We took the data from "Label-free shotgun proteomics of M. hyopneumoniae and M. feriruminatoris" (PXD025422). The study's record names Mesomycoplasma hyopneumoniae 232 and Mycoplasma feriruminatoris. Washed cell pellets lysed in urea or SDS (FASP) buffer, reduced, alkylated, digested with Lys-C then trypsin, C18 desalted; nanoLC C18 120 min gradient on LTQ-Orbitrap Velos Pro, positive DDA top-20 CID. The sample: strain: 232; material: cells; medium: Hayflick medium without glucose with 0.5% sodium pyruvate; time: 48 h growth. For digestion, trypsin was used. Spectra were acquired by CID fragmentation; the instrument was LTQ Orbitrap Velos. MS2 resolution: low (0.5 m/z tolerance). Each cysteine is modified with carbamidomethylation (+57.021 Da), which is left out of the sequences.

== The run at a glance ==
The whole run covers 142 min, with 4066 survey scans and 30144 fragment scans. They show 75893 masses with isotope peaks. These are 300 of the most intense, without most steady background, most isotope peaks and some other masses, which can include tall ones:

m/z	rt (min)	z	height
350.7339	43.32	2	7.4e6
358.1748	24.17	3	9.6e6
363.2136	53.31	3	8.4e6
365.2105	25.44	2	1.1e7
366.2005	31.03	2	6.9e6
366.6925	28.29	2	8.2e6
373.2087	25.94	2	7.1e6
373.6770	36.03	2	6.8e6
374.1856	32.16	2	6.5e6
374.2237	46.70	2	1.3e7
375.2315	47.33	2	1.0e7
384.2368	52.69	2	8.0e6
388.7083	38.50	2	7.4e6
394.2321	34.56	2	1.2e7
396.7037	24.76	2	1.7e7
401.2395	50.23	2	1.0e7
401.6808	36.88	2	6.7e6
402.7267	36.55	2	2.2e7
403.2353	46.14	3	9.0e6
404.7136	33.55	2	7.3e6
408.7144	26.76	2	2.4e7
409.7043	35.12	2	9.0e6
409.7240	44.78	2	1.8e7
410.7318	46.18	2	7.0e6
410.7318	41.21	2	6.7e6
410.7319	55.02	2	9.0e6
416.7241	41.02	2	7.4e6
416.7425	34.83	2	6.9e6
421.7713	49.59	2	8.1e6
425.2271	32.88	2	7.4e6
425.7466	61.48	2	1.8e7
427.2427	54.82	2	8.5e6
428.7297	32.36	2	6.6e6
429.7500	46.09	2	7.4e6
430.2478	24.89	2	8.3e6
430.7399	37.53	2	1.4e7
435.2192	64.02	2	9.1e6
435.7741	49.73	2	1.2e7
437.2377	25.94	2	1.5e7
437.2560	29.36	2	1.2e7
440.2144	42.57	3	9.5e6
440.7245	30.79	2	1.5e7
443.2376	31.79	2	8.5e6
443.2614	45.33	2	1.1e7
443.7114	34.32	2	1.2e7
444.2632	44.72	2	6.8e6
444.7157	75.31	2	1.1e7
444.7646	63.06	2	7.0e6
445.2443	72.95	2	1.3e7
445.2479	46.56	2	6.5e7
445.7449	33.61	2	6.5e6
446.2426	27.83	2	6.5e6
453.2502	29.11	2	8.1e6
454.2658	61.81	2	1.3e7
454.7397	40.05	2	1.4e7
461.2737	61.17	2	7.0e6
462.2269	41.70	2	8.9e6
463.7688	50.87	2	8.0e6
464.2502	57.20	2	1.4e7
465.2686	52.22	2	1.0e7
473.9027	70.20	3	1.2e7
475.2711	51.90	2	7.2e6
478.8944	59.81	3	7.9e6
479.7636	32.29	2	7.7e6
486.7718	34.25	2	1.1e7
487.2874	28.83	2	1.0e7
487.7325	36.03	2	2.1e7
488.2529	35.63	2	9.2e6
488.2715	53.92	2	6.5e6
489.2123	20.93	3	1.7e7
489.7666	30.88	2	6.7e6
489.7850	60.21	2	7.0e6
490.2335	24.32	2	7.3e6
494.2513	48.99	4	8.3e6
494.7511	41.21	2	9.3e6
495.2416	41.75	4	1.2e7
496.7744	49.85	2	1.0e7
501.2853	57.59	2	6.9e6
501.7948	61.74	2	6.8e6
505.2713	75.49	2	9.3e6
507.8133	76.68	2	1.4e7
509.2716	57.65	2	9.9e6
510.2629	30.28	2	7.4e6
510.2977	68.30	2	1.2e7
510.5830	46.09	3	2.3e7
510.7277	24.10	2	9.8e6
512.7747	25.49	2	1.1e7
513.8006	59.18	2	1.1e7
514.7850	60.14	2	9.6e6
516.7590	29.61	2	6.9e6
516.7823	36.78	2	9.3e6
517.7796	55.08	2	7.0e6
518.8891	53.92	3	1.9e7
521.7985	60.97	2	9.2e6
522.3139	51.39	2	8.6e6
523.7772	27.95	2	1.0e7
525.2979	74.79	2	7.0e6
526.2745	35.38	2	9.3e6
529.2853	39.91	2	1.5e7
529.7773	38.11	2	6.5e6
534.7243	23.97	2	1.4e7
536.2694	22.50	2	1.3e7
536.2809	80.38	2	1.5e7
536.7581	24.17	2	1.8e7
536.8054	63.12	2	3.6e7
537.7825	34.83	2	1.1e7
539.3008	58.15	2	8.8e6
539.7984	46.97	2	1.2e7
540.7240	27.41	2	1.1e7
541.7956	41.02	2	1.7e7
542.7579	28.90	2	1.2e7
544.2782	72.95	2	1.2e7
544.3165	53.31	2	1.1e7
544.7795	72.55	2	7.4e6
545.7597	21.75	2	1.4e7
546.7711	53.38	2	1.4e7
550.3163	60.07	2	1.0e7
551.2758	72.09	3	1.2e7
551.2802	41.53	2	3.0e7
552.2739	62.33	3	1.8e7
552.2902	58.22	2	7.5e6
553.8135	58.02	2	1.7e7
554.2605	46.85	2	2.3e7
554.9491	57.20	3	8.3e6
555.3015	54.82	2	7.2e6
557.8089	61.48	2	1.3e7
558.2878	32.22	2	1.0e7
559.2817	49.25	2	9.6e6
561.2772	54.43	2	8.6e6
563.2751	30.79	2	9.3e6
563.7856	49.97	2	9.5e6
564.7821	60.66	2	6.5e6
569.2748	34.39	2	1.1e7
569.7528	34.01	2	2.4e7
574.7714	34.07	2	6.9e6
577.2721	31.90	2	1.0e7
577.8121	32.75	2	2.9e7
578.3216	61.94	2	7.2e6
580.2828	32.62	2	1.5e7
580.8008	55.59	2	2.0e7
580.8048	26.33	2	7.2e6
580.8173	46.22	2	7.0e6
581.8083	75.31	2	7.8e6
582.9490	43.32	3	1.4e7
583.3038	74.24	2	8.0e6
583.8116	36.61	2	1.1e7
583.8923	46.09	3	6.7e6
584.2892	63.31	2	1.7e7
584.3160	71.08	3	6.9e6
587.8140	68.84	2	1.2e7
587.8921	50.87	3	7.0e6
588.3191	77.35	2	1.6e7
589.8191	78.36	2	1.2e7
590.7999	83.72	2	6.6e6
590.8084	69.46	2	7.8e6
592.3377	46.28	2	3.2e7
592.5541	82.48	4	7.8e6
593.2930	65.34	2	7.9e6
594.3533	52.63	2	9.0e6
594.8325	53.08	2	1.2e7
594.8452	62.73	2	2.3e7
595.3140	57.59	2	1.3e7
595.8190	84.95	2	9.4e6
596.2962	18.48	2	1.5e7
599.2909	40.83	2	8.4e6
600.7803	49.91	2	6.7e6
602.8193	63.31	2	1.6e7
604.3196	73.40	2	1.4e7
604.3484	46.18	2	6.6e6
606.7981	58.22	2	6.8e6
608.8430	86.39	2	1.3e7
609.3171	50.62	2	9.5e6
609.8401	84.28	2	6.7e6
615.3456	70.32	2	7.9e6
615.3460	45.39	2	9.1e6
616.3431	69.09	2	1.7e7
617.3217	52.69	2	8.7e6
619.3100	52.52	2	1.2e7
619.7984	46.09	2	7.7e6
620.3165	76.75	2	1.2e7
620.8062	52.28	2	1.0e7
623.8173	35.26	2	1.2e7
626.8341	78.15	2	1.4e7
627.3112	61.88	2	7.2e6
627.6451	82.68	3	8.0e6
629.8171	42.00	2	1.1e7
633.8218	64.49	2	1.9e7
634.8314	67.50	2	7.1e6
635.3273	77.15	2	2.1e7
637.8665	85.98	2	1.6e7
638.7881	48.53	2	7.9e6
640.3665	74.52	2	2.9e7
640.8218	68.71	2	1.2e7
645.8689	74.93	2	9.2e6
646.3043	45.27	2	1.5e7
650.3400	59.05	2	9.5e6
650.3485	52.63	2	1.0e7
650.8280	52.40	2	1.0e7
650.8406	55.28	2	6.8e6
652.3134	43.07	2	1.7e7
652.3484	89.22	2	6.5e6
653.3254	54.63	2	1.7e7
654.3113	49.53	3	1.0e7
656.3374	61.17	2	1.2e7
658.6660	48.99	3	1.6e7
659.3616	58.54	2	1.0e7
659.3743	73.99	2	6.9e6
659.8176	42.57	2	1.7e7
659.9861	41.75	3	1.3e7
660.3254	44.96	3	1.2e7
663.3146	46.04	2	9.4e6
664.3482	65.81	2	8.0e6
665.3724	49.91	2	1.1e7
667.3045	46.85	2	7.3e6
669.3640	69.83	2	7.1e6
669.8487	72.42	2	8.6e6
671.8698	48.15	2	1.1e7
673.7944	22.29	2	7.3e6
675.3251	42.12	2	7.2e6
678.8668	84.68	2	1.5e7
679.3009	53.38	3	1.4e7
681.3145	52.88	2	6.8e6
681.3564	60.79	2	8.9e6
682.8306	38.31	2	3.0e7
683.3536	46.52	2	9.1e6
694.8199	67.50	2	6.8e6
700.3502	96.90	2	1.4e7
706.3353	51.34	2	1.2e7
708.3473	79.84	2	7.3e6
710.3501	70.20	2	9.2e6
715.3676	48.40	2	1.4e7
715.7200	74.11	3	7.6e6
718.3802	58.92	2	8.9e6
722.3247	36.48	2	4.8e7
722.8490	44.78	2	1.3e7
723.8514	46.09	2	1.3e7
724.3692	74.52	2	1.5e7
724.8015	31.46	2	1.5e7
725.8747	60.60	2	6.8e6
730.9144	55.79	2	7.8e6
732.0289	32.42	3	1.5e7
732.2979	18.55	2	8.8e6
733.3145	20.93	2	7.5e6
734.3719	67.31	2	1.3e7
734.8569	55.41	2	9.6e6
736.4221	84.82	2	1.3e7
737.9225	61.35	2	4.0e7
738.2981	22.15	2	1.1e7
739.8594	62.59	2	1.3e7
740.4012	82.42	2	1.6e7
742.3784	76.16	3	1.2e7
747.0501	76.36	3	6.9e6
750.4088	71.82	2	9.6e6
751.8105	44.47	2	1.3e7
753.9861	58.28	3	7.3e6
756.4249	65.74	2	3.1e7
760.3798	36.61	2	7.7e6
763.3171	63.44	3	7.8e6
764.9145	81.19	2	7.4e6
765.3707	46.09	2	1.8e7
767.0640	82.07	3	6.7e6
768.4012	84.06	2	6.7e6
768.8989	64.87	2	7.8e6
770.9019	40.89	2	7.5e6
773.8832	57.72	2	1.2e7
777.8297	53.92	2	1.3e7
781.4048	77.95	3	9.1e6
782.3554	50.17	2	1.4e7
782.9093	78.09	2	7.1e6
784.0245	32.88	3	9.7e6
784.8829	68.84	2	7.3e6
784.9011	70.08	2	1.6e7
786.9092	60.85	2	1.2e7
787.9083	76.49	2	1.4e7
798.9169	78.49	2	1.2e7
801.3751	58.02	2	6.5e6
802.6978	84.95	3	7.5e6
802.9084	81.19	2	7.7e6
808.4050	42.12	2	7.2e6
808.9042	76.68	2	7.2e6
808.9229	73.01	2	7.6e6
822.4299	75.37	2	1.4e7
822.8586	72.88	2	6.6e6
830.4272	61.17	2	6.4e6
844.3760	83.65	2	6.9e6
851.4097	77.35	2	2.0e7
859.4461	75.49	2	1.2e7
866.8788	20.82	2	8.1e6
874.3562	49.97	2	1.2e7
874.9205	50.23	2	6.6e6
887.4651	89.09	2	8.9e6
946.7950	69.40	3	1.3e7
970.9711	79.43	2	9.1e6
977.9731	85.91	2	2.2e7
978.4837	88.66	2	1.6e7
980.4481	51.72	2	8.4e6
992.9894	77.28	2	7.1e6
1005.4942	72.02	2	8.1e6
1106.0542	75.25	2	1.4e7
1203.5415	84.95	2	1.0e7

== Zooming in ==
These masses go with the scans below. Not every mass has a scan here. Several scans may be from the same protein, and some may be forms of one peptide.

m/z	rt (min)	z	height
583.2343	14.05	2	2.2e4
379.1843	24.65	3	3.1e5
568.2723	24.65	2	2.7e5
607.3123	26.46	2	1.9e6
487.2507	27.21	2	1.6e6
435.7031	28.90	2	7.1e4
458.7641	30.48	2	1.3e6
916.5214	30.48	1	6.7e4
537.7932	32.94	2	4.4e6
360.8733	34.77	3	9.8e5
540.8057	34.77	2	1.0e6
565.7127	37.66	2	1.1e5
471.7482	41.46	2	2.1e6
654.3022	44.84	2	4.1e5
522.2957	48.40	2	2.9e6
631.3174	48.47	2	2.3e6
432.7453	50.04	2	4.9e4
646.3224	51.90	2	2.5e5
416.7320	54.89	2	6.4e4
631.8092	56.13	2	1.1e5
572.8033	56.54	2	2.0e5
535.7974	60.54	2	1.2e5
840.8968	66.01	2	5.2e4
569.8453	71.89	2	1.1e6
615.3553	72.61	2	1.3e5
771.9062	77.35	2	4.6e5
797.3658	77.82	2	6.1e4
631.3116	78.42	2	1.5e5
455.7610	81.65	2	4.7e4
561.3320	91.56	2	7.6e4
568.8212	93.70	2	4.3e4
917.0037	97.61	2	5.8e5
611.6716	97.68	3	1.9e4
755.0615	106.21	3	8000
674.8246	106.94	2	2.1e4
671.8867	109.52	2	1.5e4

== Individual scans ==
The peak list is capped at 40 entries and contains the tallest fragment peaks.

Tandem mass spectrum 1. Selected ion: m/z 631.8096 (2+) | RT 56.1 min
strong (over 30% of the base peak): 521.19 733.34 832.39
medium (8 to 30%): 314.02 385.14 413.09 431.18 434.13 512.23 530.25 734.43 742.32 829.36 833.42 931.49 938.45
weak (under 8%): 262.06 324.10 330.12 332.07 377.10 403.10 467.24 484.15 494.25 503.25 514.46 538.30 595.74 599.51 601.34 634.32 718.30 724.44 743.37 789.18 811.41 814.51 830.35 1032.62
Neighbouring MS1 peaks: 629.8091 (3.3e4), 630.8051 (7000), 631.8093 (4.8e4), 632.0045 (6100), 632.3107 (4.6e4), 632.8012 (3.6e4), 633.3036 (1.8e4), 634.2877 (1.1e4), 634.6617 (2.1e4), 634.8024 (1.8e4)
What each peak is: 262.06 is y2, 377.10 is y3, 434.13 is y4, 521.19 is y5, 634.32 is y6, 733.34 is y7, 832.39 is y8, 931.49 is y9, 1032.62 is y10, 332.07 is b3, 431.18 is b4, 530.25 is b5, 742.32 is b7, 829.36 is b8, 503.25 is y5-H2O, 814.51 is y8-H2O, 314.02 is b3-H2O, 413.09 is b4-H2O, 512.23 is b5-H2O, 724.44 is b7-H2O, 811.41 is b8-H2O, 403.10 is a4, 601.34 is a6, 734.43 is y7 isotope, 743.37 is b7 isotope, 830.35 is b8 isotope, 833.42 is y8 isotope
Plausible peptides:
* N(+0.98)DTVVVLSGDDK, probability 99%
From: Large ribosomal subunit protein uL24 (rplX, Q601K3, Mesomycoplasma hyopneumoniae)

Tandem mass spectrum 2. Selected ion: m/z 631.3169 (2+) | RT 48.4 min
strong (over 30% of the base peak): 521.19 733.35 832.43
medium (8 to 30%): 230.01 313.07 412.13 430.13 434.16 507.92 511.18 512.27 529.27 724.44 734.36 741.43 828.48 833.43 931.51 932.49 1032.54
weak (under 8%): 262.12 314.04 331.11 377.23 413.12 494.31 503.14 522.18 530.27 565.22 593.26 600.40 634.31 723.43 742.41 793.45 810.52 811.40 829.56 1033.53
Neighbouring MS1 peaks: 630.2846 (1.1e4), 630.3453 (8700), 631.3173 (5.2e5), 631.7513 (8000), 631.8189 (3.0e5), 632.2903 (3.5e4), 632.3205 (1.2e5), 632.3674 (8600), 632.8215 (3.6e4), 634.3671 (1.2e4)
Relative to scan 1, this peptide measures about 0.99 Da lighter. The peaks in common include scan 1's y3, y4, y5, y6, y7, y8, y9 and y10.
What each peak is: 262.12 is y2, 377.23 is y3, 434.16 is y4, 521.19 is y5, 634.31 is y6, 733.35 is y7, 832.43 is y8, 931.51 is y9, 1032.54 is y10, 230.01 is b2, 331.11 is b3, 430.13 is b4, 529.27 is b5, 741.43 is b7, 828.48 is b8, 503.14 is y5-H2O, 507.92 is y10-H2O^2+, 313.07 is b3-H2O, 412.13 is b4-H2O, 511.18 is b5-H2O, 723.43 is b7-H2O, 724.44 is b7-NH3, 810.52 is b8-H2O, 600.40 is a6, 522.18 is y5 isotope, 530.27 is b5 isotope, 734.36 is y7 isotope, 742.41 is b7 isotope, 829.56 is b8 isotope, 833.43 is y8 isotope, 932.49 is y9 isotope, 1033.53 is y10 isotope
Plausible peptides:
* NDTVVVLSGDDK, probability 99%
From: Large ribosomal subunit protein uL24 (rplX, Q601K3, Mesomycoplasma hyopneumoniae)

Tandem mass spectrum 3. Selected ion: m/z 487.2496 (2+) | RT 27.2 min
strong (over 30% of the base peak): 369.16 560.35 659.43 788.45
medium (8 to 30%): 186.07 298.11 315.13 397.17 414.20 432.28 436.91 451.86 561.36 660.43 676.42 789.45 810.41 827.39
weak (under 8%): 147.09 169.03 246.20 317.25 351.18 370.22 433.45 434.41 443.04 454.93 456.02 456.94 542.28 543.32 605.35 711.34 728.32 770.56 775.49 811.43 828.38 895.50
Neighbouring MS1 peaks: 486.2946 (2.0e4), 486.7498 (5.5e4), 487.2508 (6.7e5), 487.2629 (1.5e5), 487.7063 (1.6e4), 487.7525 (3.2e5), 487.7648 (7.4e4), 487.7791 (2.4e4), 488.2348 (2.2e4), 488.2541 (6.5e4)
What each peak is: 147.09 is y1, 246.20 is y2, 317.25 is y3, 432.28 is y4, 560.35 is y5, 659.43 is y6, 788.45 is y7, 451.86 is y8^2+, 186.07 is b2, 315.13 is b3, 414.20 is b4, 728.32 is b7, 827.39 is b8, 770.56 is y7-H2O, 169.03 is b2-NH3, 298.11 is b3-NH3, 397.17 is b4-NH3, 711.34 is b7-NH3, 810.41 is b8-NH3, 433.45 is y4 isotope, 561.36 is y5 isotope, 660.43 is y6 isotope, 789.45 is y7 isotope, 811.43 is b8-NH3 isotope, 828.38 is b8 isotope
Plausible peptides:
* ANEVQDAVK, probability 99%
From: Small ribosomal subunit protein uS5 (rpsE, Q601J7, Mesomycoplasma hyopneumoniae)

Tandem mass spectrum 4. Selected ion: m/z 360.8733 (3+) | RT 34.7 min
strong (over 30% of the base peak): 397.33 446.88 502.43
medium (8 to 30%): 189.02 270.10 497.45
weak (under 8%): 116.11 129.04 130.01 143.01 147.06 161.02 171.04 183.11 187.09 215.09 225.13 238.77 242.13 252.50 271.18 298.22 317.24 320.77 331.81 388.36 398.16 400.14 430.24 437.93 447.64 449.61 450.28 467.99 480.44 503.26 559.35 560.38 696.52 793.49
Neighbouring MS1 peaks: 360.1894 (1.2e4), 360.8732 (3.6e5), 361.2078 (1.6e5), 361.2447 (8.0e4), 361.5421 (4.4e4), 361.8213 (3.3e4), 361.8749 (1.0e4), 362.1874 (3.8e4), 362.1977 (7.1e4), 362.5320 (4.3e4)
What each peak is: 147.06 is y1, 317.24 is y3, 430.24 is y4, 559.35 is y5, 793.49 is y7, 397.33 is y7^2+, 446.88 is y8^2+, 497.45 is y9^2+, 189.02 is b2, 129.04 is y1-H2O, 130.01 is y1-NH3, 388.36 is y7-H2O^2+, 437.93 is y8-H2O^2+, 270.10 is b3-H2O, 161.02 is a2, 560.38 is y5 isotope
Plausible peptides:
* STVPHEIAVK, probability 99%
From: Small ribosomal subunit protein uS5 (rpsE, Q601J7, Mesomycoplasma hyopneumoniae)

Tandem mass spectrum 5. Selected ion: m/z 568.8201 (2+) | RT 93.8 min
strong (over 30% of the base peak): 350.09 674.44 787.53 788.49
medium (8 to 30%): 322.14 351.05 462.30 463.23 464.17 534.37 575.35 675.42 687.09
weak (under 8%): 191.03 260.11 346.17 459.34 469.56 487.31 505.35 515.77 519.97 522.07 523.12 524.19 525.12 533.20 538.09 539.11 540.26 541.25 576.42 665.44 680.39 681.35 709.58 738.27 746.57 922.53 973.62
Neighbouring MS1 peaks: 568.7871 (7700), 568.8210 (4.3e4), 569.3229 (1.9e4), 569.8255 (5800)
What each peak is: 260.11 is y2, 462.30 is y4, 575.35 is y5, 674.44 is y6, 787.53 is y7, 973.62 is y8, 487.31 is y8^2+, 350.09 is b2, 463.23 is b3, 675.42 is b5, 322.14 is a2, 534.37 is a4, 351.05 is b2 isotope, 464.17 is b3 isotope, 576.42 is y5 isotope, 788.49 is y7 isotope
Plausible peptides:
* YWLVISDLK, probability 99%
From: DUF2779 domain-containing protein (mhp423, Q600N2, Mesomycoplasma hyopneumoniae)

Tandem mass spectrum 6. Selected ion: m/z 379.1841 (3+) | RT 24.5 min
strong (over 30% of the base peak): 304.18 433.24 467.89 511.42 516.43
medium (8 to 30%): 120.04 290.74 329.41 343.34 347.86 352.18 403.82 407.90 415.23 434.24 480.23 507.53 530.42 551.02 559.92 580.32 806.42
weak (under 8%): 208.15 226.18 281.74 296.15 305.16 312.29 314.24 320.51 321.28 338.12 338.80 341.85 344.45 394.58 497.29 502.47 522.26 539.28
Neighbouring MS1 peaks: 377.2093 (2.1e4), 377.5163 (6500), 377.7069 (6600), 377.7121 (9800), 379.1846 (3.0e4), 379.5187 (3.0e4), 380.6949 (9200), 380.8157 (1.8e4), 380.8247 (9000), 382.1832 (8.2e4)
What each peak is: 304.18 is y2, 433.24 is y3, 580.32 is y4, 290.74 is y4^2+, 806.42 is y6, 403.82 is y6^2+, 467.89 is y7^2+, 511.42 is y8^2+, 352.18 is b6^2+, 415.23 is y3-H2O, 281.74 is y4-H2O^2+, 502.47 is y8-H2O^2+, 539.28 is b5-NH3, 343.34 is b6-H2O^2+, 407.90 is b7-H2O^2+, 120.04 is F immonium, 434.24 is y3 isotope
Plausible peptides:
* NSKPEFEER, probability 99%
From: Small ribosomal subunit protein uS5 (rpsE, Q601J7, Mesomycoplasma hyopneumoniae)

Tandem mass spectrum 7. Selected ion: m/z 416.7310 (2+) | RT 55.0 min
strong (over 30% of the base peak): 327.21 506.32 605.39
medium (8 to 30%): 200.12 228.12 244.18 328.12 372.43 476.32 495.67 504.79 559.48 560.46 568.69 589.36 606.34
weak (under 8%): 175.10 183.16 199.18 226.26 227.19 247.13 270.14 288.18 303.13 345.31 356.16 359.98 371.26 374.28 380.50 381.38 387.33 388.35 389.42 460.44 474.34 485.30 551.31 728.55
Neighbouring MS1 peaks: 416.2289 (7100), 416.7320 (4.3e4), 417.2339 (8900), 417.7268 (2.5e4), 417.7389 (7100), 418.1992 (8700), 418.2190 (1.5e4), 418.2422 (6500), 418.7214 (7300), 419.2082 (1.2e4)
What each peak is: 244.18 is y2, 506.32 is y4, 605.39 is y5, 228.12 is b2, 327.21 is b3, 474.34 is b4, 589.36 is b5, 226.26 is y2-H2O, 227.19 is y2-NH3, 200.12 is a2, 606.34 is y5 isotope
Plausible peptides:
* NLVFDPK, probability 85%
* something else, probability 15%
From: DUF2779 domain-containing protein (mhp423, Q600N2, Mesomycoplasma hyopneumoniae)

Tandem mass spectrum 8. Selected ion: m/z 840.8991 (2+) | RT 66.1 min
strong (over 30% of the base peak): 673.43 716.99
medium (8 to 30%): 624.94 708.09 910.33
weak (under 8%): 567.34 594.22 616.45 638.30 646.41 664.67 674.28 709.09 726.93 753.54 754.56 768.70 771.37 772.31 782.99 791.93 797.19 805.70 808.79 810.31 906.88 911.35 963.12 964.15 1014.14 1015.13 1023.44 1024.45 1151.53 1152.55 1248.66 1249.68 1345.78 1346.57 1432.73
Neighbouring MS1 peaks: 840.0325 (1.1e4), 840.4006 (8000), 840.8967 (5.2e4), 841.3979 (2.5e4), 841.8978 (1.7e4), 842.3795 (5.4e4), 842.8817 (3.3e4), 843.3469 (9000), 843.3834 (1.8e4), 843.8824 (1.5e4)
What each peak is: 910.33 is y8, 1023.44 is y9, 1151.53 is y10, 1248.66 is y11, 624.94 is y11^2+, 1345.78 is y12, 673.43 is y12^2+, 1432.73 is y13, 716.99 is y13^2+, 771.37 is b7, 708.09 is y6 or y13-H2O^2+, 772.31 is b7 isotope, 911.35 is y8 isotope, 1024.45 is y9 isotope, 1152.55 is y10 isotope, 1249.68 is y11 isotope
Plausible peptides:
* TFSPPQISDNGNFEK, probability 99%
From: DUF2779 domain-containing protein (mhp423, Q600N2, Mesomycoplasma hyopneumoniae)

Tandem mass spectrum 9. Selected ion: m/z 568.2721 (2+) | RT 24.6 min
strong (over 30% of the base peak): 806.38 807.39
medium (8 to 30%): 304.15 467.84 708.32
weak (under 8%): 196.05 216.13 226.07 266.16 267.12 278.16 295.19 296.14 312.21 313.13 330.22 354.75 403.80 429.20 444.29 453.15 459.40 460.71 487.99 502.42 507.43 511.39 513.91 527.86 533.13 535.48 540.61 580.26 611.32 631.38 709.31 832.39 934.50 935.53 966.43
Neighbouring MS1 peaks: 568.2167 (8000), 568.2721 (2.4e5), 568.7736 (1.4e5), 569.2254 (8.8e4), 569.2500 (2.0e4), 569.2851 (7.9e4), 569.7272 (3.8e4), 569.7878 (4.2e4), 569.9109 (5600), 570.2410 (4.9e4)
Same neutral mass as scan 6, in a different charge state and at about the same time. Recurring here: scan 6's y2, y4, y6, y6^2+, y7^2+ and y8^2+.
What each peak is: 304.15 is y2, 580.26 is y4, 806.38 is y6, 403.80 is y6^2+, 934.50 is y7, 467.84 is y7^2+, 511.39 is y8^2+, 832.39 is b7, 312.21 is b3-H2O, 313.13 is b3-NH3, 807.39 is y6 isotope, 935.53 is y7 isotope
Plausible peptides:
* NSKPEFEER, probability 99%
From: Small ribosomal subunit protein uS5 (rpsE, Q601J7, Mesomycoplasma hyopneumoniae)

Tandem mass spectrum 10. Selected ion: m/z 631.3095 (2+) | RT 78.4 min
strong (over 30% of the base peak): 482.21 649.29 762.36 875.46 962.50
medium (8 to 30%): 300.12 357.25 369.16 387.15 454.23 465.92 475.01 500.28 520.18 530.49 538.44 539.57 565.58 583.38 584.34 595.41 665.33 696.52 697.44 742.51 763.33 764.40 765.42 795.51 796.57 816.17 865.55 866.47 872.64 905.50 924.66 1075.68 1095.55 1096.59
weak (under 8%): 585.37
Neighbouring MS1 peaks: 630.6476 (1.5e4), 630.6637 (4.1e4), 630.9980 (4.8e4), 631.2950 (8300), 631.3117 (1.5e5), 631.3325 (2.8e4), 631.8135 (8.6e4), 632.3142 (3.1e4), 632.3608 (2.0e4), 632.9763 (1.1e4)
What each peak is: 520.18 is y4, 649.29 is y5, 762.36 is y6, 875.46 is y7, 962.50 is y8, 1075.68 is y9, 538.44 is y9^2+, 300.12 is b3, 387.15 is b4, 500.28 is b5, 742.51 is b7, 369.16 is b4-H2O, 595.41 is b6-H2O, 482.21 is y8^2+ or b5-H2O, 763.33 is y6 isotope
Plausible peptides:
* DALSLIEDEEK, probability 99%
From: DUF2779 domain-containing protein (mhp423, Q600N2, Mesomycoplasma hyopneumoniae)

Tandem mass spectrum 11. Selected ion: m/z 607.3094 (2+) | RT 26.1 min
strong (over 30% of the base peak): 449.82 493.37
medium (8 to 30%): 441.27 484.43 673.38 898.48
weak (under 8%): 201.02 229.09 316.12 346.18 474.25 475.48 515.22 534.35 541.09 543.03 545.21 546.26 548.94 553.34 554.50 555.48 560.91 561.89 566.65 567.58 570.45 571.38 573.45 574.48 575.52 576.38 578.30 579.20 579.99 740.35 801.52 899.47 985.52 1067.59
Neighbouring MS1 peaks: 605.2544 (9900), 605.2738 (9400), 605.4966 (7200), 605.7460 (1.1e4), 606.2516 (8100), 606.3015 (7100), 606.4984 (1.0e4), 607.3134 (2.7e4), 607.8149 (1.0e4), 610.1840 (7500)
What each peak is: 346.18 is y3, 474.25 is y4, 545.21 is y5, 673.38 is y6, 801.52 is y7, 898.48 is y8, 449.82 is y8^2+, 985.52 is y9, 493.37 is y9^2+, 229.09 is b2, 316.12 is b3, 740.35 is b7, 1067.59 is b10, 484.43 is y9-H2O^2+, 201.02 is a2, 546.26 is y5 isotope, 899.47 is y8 isotope
Plausible peptides:
* DLSPQQAQAQK, probability 99%
From: Small ribosomal subunit protein uS5 (rpsE, Q601J7, Mesomycoplasma hyopneumoniae)

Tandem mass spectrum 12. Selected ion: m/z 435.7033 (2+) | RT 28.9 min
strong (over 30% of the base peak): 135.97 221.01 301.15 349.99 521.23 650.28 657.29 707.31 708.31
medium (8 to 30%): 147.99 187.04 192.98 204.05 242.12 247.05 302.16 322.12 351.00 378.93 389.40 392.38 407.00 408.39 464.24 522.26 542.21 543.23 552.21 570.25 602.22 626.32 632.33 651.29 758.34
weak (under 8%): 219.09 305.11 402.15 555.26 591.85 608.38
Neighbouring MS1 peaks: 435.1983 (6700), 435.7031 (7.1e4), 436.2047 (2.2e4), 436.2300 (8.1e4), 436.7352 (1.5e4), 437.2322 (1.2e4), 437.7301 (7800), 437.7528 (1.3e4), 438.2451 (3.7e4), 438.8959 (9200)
What each peak is: 204.05 is y2, 301.15 is y3, 464.24 is y4, 521.23 is y5, 650.28 is y6, 707.31 is y7, 221.01 is b2, 349.99 is b3, 407.00 is b4, 570.25 is b5, 187.04 is y2-NH3, 552.21 is b5-H2O, 192.98 is a2, 322.12 is a3, 542.21 is a5, 351.00 is b3 isotope, 522.26 is y5 isotope, 651.29 is y6 isotope, 708.31 is y7 isotope
Plausible peptides:
* YGEGYPGK, probability 99%
From: Probable serine hydroxymethyltransferase (glyA, Q601P7, Mesomycoplasma hyopneumoniae)

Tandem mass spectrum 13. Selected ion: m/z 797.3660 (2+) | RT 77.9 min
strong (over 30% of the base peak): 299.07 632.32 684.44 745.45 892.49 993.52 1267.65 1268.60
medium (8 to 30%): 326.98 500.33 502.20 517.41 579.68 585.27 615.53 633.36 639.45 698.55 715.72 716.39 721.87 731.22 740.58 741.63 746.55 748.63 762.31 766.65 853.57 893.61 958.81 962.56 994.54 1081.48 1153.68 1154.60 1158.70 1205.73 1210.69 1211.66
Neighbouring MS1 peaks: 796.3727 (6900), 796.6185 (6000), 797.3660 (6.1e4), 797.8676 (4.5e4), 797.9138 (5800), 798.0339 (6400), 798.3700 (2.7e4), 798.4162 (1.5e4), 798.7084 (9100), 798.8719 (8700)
What each peak is: 517.41 is y4, 632.32 is y5, 745.45 is y6, 892.49 is y7, 993.52 is y8, 1153.68 is y9, 1210.69 is y10, 1267.65 is y11, 326.98 is b2, 962.56 is b8, 1205.73 is b10, 500.33 is y4-NH3, 299.07 is a2, 633.36 is y5 isotope, 746.55 is y6 isotope, 893.61 is y7 isotope, 994.54 is y8 isotope, 1154.60 is y9 isotope, 1211.66 is y10 isotope, 1268.60 is y11 isotope
Plausible peptides:
* YYGGCTFIDQIEK, probability 99%
From: Probable serine hydroxymethyltransferase (glyA, Q601P7, Mesomycoplasma hyopneumoniae)

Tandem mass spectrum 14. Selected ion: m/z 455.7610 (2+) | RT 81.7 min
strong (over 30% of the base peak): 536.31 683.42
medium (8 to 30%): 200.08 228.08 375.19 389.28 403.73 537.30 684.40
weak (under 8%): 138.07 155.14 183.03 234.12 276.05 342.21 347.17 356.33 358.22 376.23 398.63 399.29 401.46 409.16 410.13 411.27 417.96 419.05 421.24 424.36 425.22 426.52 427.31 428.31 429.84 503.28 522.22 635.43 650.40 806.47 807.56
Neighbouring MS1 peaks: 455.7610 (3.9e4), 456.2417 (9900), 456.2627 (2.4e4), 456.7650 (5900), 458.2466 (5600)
What each peak is: 276.05 is y2, 389.28 is y3, 536.31 is y4, 683.42 is y5, 228.08 is b2, 375.19 is b3, 522.22 is b4, 635.43 is b5, 200.08 is a2, 376.23 is b3 isotope, 537.30 is y4 isotope, 684.40 is y5 isotope
Plausible peptides:
* NLFFITR, probability 99%
From: Putative tRNA (cytidine(34)-2'-O)-methyltransferase (trmL, A0A223M9Z0, Mesomycoplasma hyopneumoniae)

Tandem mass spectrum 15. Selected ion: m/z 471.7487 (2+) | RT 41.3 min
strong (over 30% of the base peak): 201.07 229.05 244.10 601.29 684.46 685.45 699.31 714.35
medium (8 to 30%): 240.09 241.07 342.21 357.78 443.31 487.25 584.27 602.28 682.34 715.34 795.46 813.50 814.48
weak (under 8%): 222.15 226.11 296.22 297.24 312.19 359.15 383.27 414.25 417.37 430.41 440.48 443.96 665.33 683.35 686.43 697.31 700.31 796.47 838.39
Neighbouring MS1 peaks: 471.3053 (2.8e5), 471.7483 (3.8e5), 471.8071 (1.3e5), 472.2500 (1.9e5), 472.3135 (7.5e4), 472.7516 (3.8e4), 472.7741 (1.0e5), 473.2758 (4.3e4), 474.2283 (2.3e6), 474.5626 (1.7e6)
What each peak is: 244.10 is y2, 359.15 is y3, 487.25 is y4, 601.29 is y5, 714.35 is y6, 357.78 is y6^2+, 414.25 is y7^2+, 229.05 is b2, 342.21 is b3, 584.27 is b5, 699.31 is b6, 226.11 is y2-H2O, 697.31 is y6-NH3, 682.34 is b6-NH3, 201.07 is a2, 602.28 is y5 isotope, 683.35 is b6-NH3 isotope, 700.31 is b6 isotope, 715.34 is y6 isotope
Plausible peptides:
* DLLNQDPK, probability 99%
From: Small ribosomal subunit protein uS5 (rpsE, Q601J7, Mesomycoplasma hyopneumoniae)

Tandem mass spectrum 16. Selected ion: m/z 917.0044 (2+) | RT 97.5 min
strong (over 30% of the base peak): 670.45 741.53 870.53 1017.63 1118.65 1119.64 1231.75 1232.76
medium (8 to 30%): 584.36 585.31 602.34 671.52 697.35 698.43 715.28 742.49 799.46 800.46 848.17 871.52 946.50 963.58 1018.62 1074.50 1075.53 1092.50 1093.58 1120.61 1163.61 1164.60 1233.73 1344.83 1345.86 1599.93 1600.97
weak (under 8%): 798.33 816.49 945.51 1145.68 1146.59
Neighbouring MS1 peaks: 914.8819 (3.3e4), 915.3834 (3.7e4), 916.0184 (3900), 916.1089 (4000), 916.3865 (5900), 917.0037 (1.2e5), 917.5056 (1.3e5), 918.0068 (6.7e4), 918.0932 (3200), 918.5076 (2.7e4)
What each peak is: 670.45 is y6, 741.53 is y7, 870.53 is y8, 1017.63 is y9, 1118.65 is y10, 1231.75 is y11, 1344.83 is y12, 602.34 is b6, 715.28 is b7, 816.49 is b8, 963.58 is b9, 1092.50 is b10, 1163.61 is b11, 1600.97 is y15-NH3, 584.36 is b6-H2O, 697.35 is b7-H2O, 698.43 is b7-NH3, 798.33 is b8-H2O, 799.46 is b8-NH3, 945.51 is b9-H2O, 946.50 is b9-NH3, 1074.50 is b10-H2O, 1075.53 is b10-NH3, 1145.68 is b11-H2O, 1599.93 is b15 or y15-H2O, 671.52 is y6 isotope, 742.49 is y7 isotope, 800.46 is b8-NH3 isotope, 871.52 is y8 isotope, 1018.62 is y9 isotope, 1093.58 is b10 isotope, 1119.64 is y10 isotope, 1164.60 is b11 isotope, 1232.76 is y11 isotope, 1345.86 is y12 isotope
Plausible peptides:
* NTSGEIITFEAPILLSK, probability 99%
From: Large ribosomal subunit protein uL24 (rplX, Q601K3, Mesomycoplasma hyopneumoniae)

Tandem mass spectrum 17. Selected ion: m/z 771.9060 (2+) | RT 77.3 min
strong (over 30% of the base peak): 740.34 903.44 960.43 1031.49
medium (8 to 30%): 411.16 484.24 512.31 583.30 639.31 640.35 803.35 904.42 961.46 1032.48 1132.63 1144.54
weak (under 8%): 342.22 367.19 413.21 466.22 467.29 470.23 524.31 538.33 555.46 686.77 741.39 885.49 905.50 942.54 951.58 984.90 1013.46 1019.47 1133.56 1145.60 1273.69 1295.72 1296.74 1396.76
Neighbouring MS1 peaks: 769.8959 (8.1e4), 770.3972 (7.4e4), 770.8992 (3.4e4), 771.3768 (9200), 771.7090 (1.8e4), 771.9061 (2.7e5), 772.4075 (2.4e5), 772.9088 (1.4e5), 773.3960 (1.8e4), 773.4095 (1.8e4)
What each peak is: 411.16 is y3, 524.31 is y4, 639.31 is y5, 740.34 is y6, 903.44 is y7, 960.43 is y8, 1031.49 is y9, 1144.54 is y10, 1273.69 is y11, 686.77 is y12^2+, 512.31 is b5, 583.30 is b6, 640.35 is b7, 803.35 is b8, 1019.47 is b10, 1132.63 is b11, 1295.72 is b12, 1396.76 is b13, 885.49 is y7-H2O, 942.54 is y8-H2O, 1013.46 is y9-H2O, 484.24 is a5, 555.46 is a6, 741.39 is y6 isotope, 961.46 is y8 isotope, 1032.48 is y9 isotope, 1133.56 is b11 isotope, 1145.60 is y10 isotope, 1296.74 is b12 isotope
Plausible peptides:
* AVVELAGYTDIYTK, probability 99%
From: Small ribosomal subunit protein uS5 (rpsE, Q601J7, Mesomycoplasma hyopneumoniae)

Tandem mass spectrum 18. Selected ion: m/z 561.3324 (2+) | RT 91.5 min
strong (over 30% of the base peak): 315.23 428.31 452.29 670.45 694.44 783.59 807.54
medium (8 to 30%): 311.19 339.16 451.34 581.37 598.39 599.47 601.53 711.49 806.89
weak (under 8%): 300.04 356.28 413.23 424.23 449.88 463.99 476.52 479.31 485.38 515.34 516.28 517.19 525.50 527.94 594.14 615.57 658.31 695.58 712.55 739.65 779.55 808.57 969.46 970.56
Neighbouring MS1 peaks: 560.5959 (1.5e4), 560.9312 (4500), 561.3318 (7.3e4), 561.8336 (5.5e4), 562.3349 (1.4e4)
What each peak is: 315.23 is y3, 428.31 is y4, 670.45 is y6, 783.59 is y7, 339.16 is b4, 452.29 is b5, 581.37 is b6, 694.44 is b7, 807.54 is b8, 311.19 is a4, 779.55 is a8, 695.58 is b7 isotope, 808.57 is b8 isotope
Plausible peptides:
* (-17.03)-QGAVLELIPAK, probability 99%
From: Large ribosomal subunit protein uL24 (rplX, Q601K3, Mesomycoplasma hyopneumoniae)

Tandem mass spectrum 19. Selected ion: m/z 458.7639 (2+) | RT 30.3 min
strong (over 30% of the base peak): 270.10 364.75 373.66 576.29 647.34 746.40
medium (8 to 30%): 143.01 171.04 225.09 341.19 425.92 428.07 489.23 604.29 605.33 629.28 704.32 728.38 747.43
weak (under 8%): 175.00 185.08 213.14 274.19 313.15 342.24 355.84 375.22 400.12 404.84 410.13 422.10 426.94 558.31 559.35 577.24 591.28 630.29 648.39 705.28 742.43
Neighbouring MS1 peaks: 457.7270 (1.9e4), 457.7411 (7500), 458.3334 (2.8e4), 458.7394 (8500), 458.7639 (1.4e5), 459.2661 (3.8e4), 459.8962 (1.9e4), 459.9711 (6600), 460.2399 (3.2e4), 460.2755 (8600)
What each peak is: 175.00 is y1, 274.19 is y2, 375.22 is y3, 489.23 is y4, 576.29 is y5, 647.34 is y6, 746.40 is y7, 373.66 is y7^2+, 171.04 is b2, 270.10 is b3, 341.19 is b4, 428.07 is b5, 742.43 is b8, 558.31 is y5-H2O, 629.28 is y6-H2O, 728.38 is y7-H2O, 364.75 is y7-H2O^2+, 410.13 is b5-H2O, 143.01 is a2, 313.15 is a4, 577.24 is y5 isotope, 648.39 is y6 isotope, 747.43 is y7 isotope
Plausible peptides:
* GIVASNTVR, probability 99%
From: Small ribosomal subunit protein uS5 (rpsE, Q601J7, Mesomycoplasma hyopneumoniae)

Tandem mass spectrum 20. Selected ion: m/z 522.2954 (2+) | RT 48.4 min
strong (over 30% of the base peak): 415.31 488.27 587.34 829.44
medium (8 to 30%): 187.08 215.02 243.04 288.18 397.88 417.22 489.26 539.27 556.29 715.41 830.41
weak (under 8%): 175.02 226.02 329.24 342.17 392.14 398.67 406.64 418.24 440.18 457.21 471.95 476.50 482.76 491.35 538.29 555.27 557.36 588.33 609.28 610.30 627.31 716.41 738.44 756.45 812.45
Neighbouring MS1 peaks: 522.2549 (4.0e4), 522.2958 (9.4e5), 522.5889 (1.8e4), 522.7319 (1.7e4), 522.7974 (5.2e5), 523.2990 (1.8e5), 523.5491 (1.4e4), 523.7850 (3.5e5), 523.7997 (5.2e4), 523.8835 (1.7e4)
What each peak is: 175.02 is y1, 288.18 is y2, 417.22 is y3, 488.27 is y4, 587.34 is y5, 715.41 is y6, 829.44 is y7, 415.31 is y7^2+, 471.95 is y8^2+, 215.02 is b2, 329.24 is b3, 457.21 is b4, 556.29 is b5, 627.31 is b6, 756.45 is b7, 812.45 is y7-NH3, 440.18 is b4-NH3, 538.29 is b5-H2O, 539.27 is b5-NH3, 609.28 is b6-H2O, 738.44 is b7-H2O, 187.08 is a2, 418.24 is y3 isotope, 489.26 is y4 isotope, 557.36 is b5 isotope, 588.33 is y5 isotope, 716.41 is y6 isotope, 830.41 is y7 isotope
Plausible peptides:
* TINQVAELR, probability 99%
From: Small ribosomal subunit protein uS5 (rpsE, Q601J7, Mesomycoplasma hyopneumoniae)

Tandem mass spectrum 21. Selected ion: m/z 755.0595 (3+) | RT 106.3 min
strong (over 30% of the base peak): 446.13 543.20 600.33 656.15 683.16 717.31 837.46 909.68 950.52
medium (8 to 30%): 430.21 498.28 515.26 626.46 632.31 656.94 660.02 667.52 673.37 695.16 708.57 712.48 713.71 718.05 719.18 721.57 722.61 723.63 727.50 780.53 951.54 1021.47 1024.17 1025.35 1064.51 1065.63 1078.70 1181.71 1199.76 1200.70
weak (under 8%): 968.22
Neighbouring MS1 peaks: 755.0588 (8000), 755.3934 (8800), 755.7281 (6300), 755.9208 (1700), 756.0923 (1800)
What each peak is: 446.13 is y4, 673.37 is y6, 1199.76 is y11, 600.33 is y11^2+, 968.22 is y17^2+, 837.46 is b7, 1064.51 is b9, 632.31 is b11^2+, 909.68 is b16^2+, 1065.63 is b9 isotope, 1200.70 is y11 isotope
Plausible peptides:
* TNLFDFVNIPTSQINIPDSK, probability 90%
From: Glucosamine-6-phosphate isomerase (nagB, Q5ZZW6, Mesomycoplasma hyopneumoniae)

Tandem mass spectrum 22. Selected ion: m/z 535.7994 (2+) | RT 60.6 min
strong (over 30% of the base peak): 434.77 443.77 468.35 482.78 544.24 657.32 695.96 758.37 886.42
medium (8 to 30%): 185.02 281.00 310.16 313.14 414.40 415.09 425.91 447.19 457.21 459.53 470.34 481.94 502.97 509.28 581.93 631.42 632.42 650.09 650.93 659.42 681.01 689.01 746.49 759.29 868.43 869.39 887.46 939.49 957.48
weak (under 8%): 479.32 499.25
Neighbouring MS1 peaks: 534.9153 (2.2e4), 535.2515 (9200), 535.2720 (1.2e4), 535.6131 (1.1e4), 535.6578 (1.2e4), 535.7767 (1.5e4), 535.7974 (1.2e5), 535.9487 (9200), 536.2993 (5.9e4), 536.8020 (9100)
What each peak is: 310.16 is y2, 457.21 is y3, 544.24 is y4, 657.32 is y5, 758.37 is y6, 886.42 is y7, 443.77 is y7^2+, 957.48 is y8, 479.32 is y8^2+, 185.02 is b2, 313.14 is b3, 868.43 is y7-H2O, 939.49 is y8-H2O, 470.34 is y8-H2O^2+, 509.28 is b5-H2O, 499.25 is a5, 759.29 is y6 isotope, 887.46 is y7 isotope
Plausible peptides:
* IAQTISFYK, probability 98%
From: DUF2779 domain-containing protein (mhp423, Q600N2, Mesomycoplasma hyopneumoniae)

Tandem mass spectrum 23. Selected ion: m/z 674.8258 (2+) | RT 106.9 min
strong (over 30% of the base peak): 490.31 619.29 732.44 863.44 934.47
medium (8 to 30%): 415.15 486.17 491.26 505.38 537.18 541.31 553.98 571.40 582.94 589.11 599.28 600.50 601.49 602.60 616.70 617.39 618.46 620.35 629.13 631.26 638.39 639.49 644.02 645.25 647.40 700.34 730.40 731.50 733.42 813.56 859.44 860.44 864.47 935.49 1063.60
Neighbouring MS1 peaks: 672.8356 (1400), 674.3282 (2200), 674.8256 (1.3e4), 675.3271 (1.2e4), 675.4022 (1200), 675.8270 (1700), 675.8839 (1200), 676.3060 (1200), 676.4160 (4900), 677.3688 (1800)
What each peak is: 490.31 is y4, 619.29 is y5, 732.44 is y6, 863.44 is y7, 934.47 is y8, 1063.60 is y9, 415.15 is b4, 486.17 is b5, 730.40 is b7, 859.44 is b8, 599.28 is b6-H2O, 617.39 is b6 or y11^2+, 491.26 is y4 isotope, 620.35 is y5 isotope, 731.50 is b7 isotope, 733.42 is y6 isotope, 864.47 is y7 isotope, 935.49 is y8 isotope
Plausible peptides:
* N(+0.98)GLEAMIESIDR, probability 95%
From: DUF2779 domain-containing protein (mhp423, Q600N2, Mesomycoplasma hyopneumoniae)

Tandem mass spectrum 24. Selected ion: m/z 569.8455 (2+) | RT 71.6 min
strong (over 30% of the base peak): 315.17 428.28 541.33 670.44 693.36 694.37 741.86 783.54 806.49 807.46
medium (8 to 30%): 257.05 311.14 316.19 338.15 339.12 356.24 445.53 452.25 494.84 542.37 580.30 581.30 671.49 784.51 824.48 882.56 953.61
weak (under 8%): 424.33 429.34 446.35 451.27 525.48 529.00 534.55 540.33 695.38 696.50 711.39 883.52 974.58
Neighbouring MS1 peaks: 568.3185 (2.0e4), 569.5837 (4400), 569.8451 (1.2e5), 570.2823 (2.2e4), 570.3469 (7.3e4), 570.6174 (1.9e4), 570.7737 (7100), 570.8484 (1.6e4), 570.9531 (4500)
Against scan 18, the neutral mass is about 17.03 Da heavier. The peaks in common include that scan's y3, y4, y6 and y7. Moved by the same mass: that scan's b4 to 356.24, b7 to 711.39, b8 to 824.48.
What each peak is: 315.17 is y3, 428.28 is y4, 541.33 is y5, 670.44 is y6, 783.54 is y7, 882.56 is y8, 953.61 is y9, 257.05 is b3, 356.24 is b4, 711.39 is b7, 824.48 is b8, 338.15 is b4-H2O, 339.12 is b4-NH3, 451.27 is b5-H2O, 452.25 is b5-NH3, 580.30 is b6-H2O, 581.30 is b6-NH3, 693.36 is b7-H2O, 694.37 is b7-NH3, 806.49 is b8-H2O, 974.58 is b10-H2O, 429.34 is y4 isotope, 542.37 is y5 isotope, 671.49 is y6 isotope, 695.38 is b7-NH3 isotope, 784.51 is y7 isotope, 807.46 is b8-H2O isotope, 883.52 is y8 isotope
Plausible peptides:
* QGAVLELIPAK, probability 99%
From: Large ribosomal subunit protein uL24 (rplX, Q601K3, Mesomycoplasma hyopneumoniae)

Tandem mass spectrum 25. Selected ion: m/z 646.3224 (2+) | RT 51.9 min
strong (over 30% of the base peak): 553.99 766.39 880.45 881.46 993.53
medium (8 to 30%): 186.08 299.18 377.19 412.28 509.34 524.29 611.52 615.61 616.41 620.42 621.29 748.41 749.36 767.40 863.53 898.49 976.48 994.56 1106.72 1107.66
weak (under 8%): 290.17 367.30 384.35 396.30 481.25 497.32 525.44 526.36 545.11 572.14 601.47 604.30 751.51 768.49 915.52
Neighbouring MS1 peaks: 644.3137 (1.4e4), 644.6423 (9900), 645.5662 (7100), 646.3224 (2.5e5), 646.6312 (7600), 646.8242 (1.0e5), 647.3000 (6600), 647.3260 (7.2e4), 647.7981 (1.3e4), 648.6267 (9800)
What each peak is: 290.17 is y2, 377.19 is y3, 524.29 is y4, 766.39 is y6, 880.45 is y7, 993.53 is y8, 497.32 is y8^2+, 1106.72 is y9, 553.99 is y9^2+, 186.08 is b2, 299.18 is b3, 412.28 is b4, 526.36 is b5, 915.52 is b8, 748.41 is y6-H2O, 976.48 is y8-NH3, 509.34 is b5-NH3, 751.51 is b7-NH3, 898.49 is b8-NH3, 384.35 is a4, 525.44 is y4 isotope, 767.40 is y6 isotope, 881.46 is y7 isotope, 994.56 is y8 isotope, 1107.66 is y9 isotope
Plausible peptides:
* GQILNQNFSDR, probability 99%
From: DUF2779 domain-containing protein (mhp423, Q600N2, Mesomycoplasma hyopneumoniae)

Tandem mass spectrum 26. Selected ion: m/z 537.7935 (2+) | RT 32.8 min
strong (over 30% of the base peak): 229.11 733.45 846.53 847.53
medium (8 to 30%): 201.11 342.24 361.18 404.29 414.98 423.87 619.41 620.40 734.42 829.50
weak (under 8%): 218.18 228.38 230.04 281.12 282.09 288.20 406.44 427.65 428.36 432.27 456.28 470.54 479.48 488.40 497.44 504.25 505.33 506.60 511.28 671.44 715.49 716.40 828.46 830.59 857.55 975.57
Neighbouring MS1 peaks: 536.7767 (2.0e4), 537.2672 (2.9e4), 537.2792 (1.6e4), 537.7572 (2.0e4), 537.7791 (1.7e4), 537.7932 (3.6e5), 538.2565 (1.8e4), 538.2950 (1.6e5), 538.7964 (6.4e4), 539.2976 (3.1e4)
What each peak is: 218.18 is y2, 404.29 is y4, 619.41 is y6, 733.45 is y7, 846.53 is y8, 423.87 is y8^2+, 975.57 is y9, 488.40 is y9^2+, 229.11 is b2, 342.24 is b3, 456.28 is b4, 671.44 is b6, 857.55 is b8, 715.49 is y7-H2O, 716.40 is y7-NH3, 828.46 is y8-H2O, 414.98 is y8-H2O^2+, 428.36 is a4, 201.11 is a2 or y2-NH3, 829.50 is y8-NH3 or a8, 620.40 is y6 isotope, 734.42 is y7 isotope, 847.53 is y8 isotope
Plausible peptides:
* VELNSQSVAK, probability 99%
From: Small ribosomal subunit protein uS5 (rpsE, Q601J7, Mesomycoplasma hyopneumoniae)

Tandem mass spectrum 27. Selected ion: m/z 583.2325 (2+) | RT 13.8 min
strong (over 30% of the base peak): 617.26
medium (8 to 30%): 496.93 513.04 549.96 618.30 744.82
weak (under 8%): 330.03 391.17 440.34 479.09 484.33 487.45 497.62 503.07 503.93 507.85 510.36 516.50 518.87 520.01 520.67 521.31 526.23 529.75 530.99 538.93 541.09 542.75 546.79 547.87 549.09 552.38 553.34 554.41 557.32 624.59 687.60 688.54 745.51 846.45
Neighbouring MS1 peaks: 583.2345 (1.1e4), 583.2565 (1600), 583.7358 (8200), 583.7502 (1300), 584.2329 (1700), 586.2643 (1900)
What each peak is: no assignments
Plausible peptides: none found

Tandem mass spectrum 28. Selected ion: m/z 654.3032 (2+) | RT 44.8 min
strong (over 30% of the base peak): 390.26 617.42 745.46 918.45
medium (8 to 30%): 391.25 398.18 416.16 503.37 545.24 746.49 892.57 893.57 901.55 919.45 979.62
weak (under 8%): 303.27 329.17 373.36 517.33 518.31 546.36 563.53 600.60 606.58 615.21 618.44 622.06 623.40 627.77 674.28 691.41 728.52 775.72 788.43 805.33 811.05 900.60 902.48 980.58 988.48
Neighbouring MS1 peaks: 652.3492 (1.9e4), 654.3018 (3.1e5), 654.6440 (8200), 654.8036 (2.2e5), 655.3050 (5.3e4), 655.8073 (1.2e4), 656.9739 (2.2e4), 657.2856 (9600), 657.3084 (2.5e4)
What each peak is: no assignments
Plausible peptides: no peptide assigned

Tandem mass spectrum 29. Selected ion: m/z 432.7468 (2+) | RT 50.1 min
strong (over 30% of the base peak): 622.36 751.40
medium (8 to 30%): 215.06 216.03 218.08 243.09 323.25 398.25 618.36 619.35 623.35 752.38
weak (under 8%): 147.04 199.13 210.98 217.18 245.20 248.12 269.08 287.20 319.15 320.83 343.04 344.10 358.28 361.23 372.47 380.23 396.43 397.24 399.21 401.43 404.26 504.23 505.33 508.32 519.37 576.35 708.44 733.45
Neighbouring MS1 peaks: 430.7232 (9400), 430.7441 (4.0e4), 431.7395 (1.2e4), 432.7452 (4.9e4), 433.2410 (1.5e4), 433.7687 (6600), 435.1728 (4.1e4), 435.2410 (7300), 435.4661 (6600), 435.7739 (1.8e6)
What each peak is: 147.04 is y1, 248.12 is y2, 361.23 is y3, 508.32 is y4, 622.36 is y5, 751.40 is y6, 243.09 is b2, 504.23 is b4, 733.45 is y6-H2O, 215.06 is a2, 623.35 is y5 isotope, 752.38 is y6 isotope
Plausible peptides:
* IENFITK, probability 95%
From: DUF2779 domain-containing protein (mhp423, Q600N2, Mesomycoplasma hyopneumoniae)

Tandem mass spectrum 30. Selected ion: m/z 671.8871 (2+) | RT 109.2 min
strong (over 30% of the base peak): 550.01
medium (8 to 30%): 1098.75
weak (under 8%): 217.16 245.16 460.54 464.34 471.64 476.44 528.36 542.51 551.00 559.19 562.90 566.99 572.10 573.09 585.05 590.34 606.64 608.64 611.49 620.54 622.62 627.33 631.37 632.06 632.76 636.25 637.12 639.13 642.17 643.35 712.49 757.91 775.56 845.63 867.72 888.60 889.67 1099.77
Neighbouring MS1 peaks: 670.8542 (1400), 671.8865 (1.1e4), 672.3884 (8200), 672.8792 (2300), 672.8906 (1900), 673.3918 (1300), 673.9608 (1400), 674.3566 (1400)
What each peak is: 476.44 is y4, 775.56 is y7, 888.60 is y8, 1098.75 is y10, 550.01 is y10^2+, 606.64 is y11^2+, 245.16 is b2, 217.16 is a2, 889.67 is y8 isotope, 1099.77 is y10 isotope
Plausible peptides:
* MIPIIDALSEIK, probability 80%
* something else, probability 20%
From: DUF2779 domain-containing protein (mhp423, Q600N2, Mesomycoplasma hyopneumoniae), if the peptide is right

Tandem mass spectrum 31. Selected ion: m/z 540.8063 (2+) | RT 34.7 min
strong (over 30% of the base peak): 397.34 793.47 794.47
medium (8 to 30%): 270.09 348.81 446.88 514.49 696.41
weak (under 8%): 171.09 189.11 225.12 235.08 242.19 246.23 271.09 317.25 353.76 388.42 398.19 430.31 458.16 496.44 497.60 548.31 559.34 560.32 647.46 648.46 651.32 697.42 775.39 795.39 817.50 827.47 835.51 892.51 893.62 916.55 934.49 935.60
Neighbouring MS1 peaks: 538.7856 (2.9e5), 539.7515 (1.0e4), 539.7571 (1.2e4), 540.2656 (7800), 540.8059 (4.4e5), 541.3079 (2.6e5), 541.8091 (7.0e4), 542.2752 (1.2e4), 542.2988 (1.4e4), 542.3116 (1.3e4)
The same neutral mass as scan 4, at another charge and at about the same time. The peaks in common include scan 4's b2, y3, y4, y5, y7, y7^2+ and y8^2+.
What each peak is: 246.23 is y2, 317.25 is y3, 430.31 is y4, 559.34 is y5, 696.41 is y6, 348.81 is y6^2+, 793.47 is y7, 397.34 is y7^2+, 892.51 is y8, 446.88 is y8^2+, 189.11 is b2, 651.32 is b6, 835.51 is b8, 934.49 is b9, 388.42 is y7-H2O^2+, 171.09 is b2-H2O, 270.09 is b3-H2O, 560.32 is y5 isotope, 697.42 is y6 isotope, 794.47 is y7 isotope, 893.62 is y8 isotope, 935.60 is b9 isotope
Plausible peptides:
* STVPHEIAVK, probability 99%
From: Small ribosomal subunit protein uS5 (rpsE, Q601J7, Mesomycoplasma hyopneumoniae)

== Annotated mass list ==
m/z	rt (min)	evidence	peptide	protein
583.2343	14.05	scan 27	unknown	-
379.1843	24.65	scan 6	NSKPEFEER	rpsE
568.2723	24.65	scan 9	NSKPEFEER	rpsE
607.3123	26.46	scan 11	DLSPQQAQAQK	rpsE
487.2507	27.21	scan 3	ANEVQDAVK	rpsE
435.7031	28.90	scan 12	YGEGYPGK	glyA
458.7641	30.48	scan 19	GIVASNTVR	rpsE
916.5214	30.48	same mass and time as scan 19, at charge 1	GIVASNTVR	rpsE
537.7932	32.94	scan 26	VELNSQSVAK	rpsE
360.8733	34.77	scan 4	STVPHEIAVK	rpsE
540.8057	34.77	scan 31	STVPHEIAVK	rpsE
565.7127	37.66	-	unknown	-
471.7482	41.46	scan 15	DLLNQDPK	rpsE
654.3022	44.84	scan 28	unknown	-
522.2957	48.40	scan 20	TINQVAELR	rpsE
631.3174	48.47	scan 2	NDTVVVLSGDDK	rplX
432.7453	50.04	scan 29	IENFITK	mhp423
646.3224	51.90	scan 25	GQILNQNFSDR	mhp423
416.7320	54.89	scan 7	NLVFDPK	mhp423
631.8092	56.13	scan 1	N(+0.98)DTVVVLSGDDK	rplX
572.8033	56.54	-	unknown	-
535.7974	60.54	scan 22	IAQTISFYK	mhp423
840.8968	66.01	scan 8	TFSPPQISDNGNFEK	mhp423
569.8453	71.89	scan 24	QGAVLELIPAK	rplX
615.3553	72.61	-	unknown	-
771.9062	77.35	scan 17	AVVELAGYTDIYTK	rpsE
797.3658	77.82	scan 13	YYGGCTFIDQIEK	glyA
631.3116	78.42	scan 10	DALSLIEDEEK	mhp423
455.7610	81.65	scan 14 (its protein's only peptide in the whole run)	NLFFITR	trmL (rests on one peptide)
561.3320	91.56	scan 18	(-17.03)-QGAVLELIPAK	rplX
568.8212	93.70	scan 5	YWLVISDLK	mhp423
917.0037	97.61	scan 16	NTSGEIITFEAPILLSK	rplX
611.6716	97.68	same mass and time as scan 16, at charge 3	NTSGEIITFEAPILLSK	rplX
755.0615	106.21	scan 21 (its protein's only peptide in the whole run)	TNLFDFVNIPTSQINIPDSK	nagB (rests on one peptide)
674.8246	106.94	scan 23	N(+0.98)GLEAMIESIDR	mhp423
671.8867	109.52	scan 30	MIPIIDALSEIK (uncertain)	mhp423, if the peptide is right

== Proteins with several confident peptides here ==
- Scans 1, 2, 16, 18 and 24: 3 peptides of Large ribosomal subunit protein uL24 (rplX, Q601K3, Mesomycoplasma hyopneumoniae). These scans cover residues 7-18, 21-31 and 52-68 of its 107 residues.
- Scans 3, 4, 6, 9, 11, 15, 17, 19, 20, 26 and 31: 9 peptides of Small ribosomal subunit protein uS5 (rpsE, Q601J7, Mesomycoplasma hyopneumoniae). These scans cover residues 10-27, 52-60, 99-107, 126-135, 151-173 and 196-215 of its 216 residues.
- Scans 5, 7, 8, 10, 22, 23, 25 and 29: 8 peptides of DUF2779 domain-containing protein (mhp423, Q600N2, Mesomycoplasma hyopneumoniae). These scans cover residues 96-104, 291-305, 332-342, 418-435, 517-525, 533-539 and 558-569 of its 630 residues. Scan 30 may belong here too.
- Scans 12 and 13: 2 peptides of Probable serine hydroxymethyltransferase (glyA, Q601P7, Mesomycoplasma hyopneumoniae). These scans cover residues 52-59 and 61-73 of its 418 residues.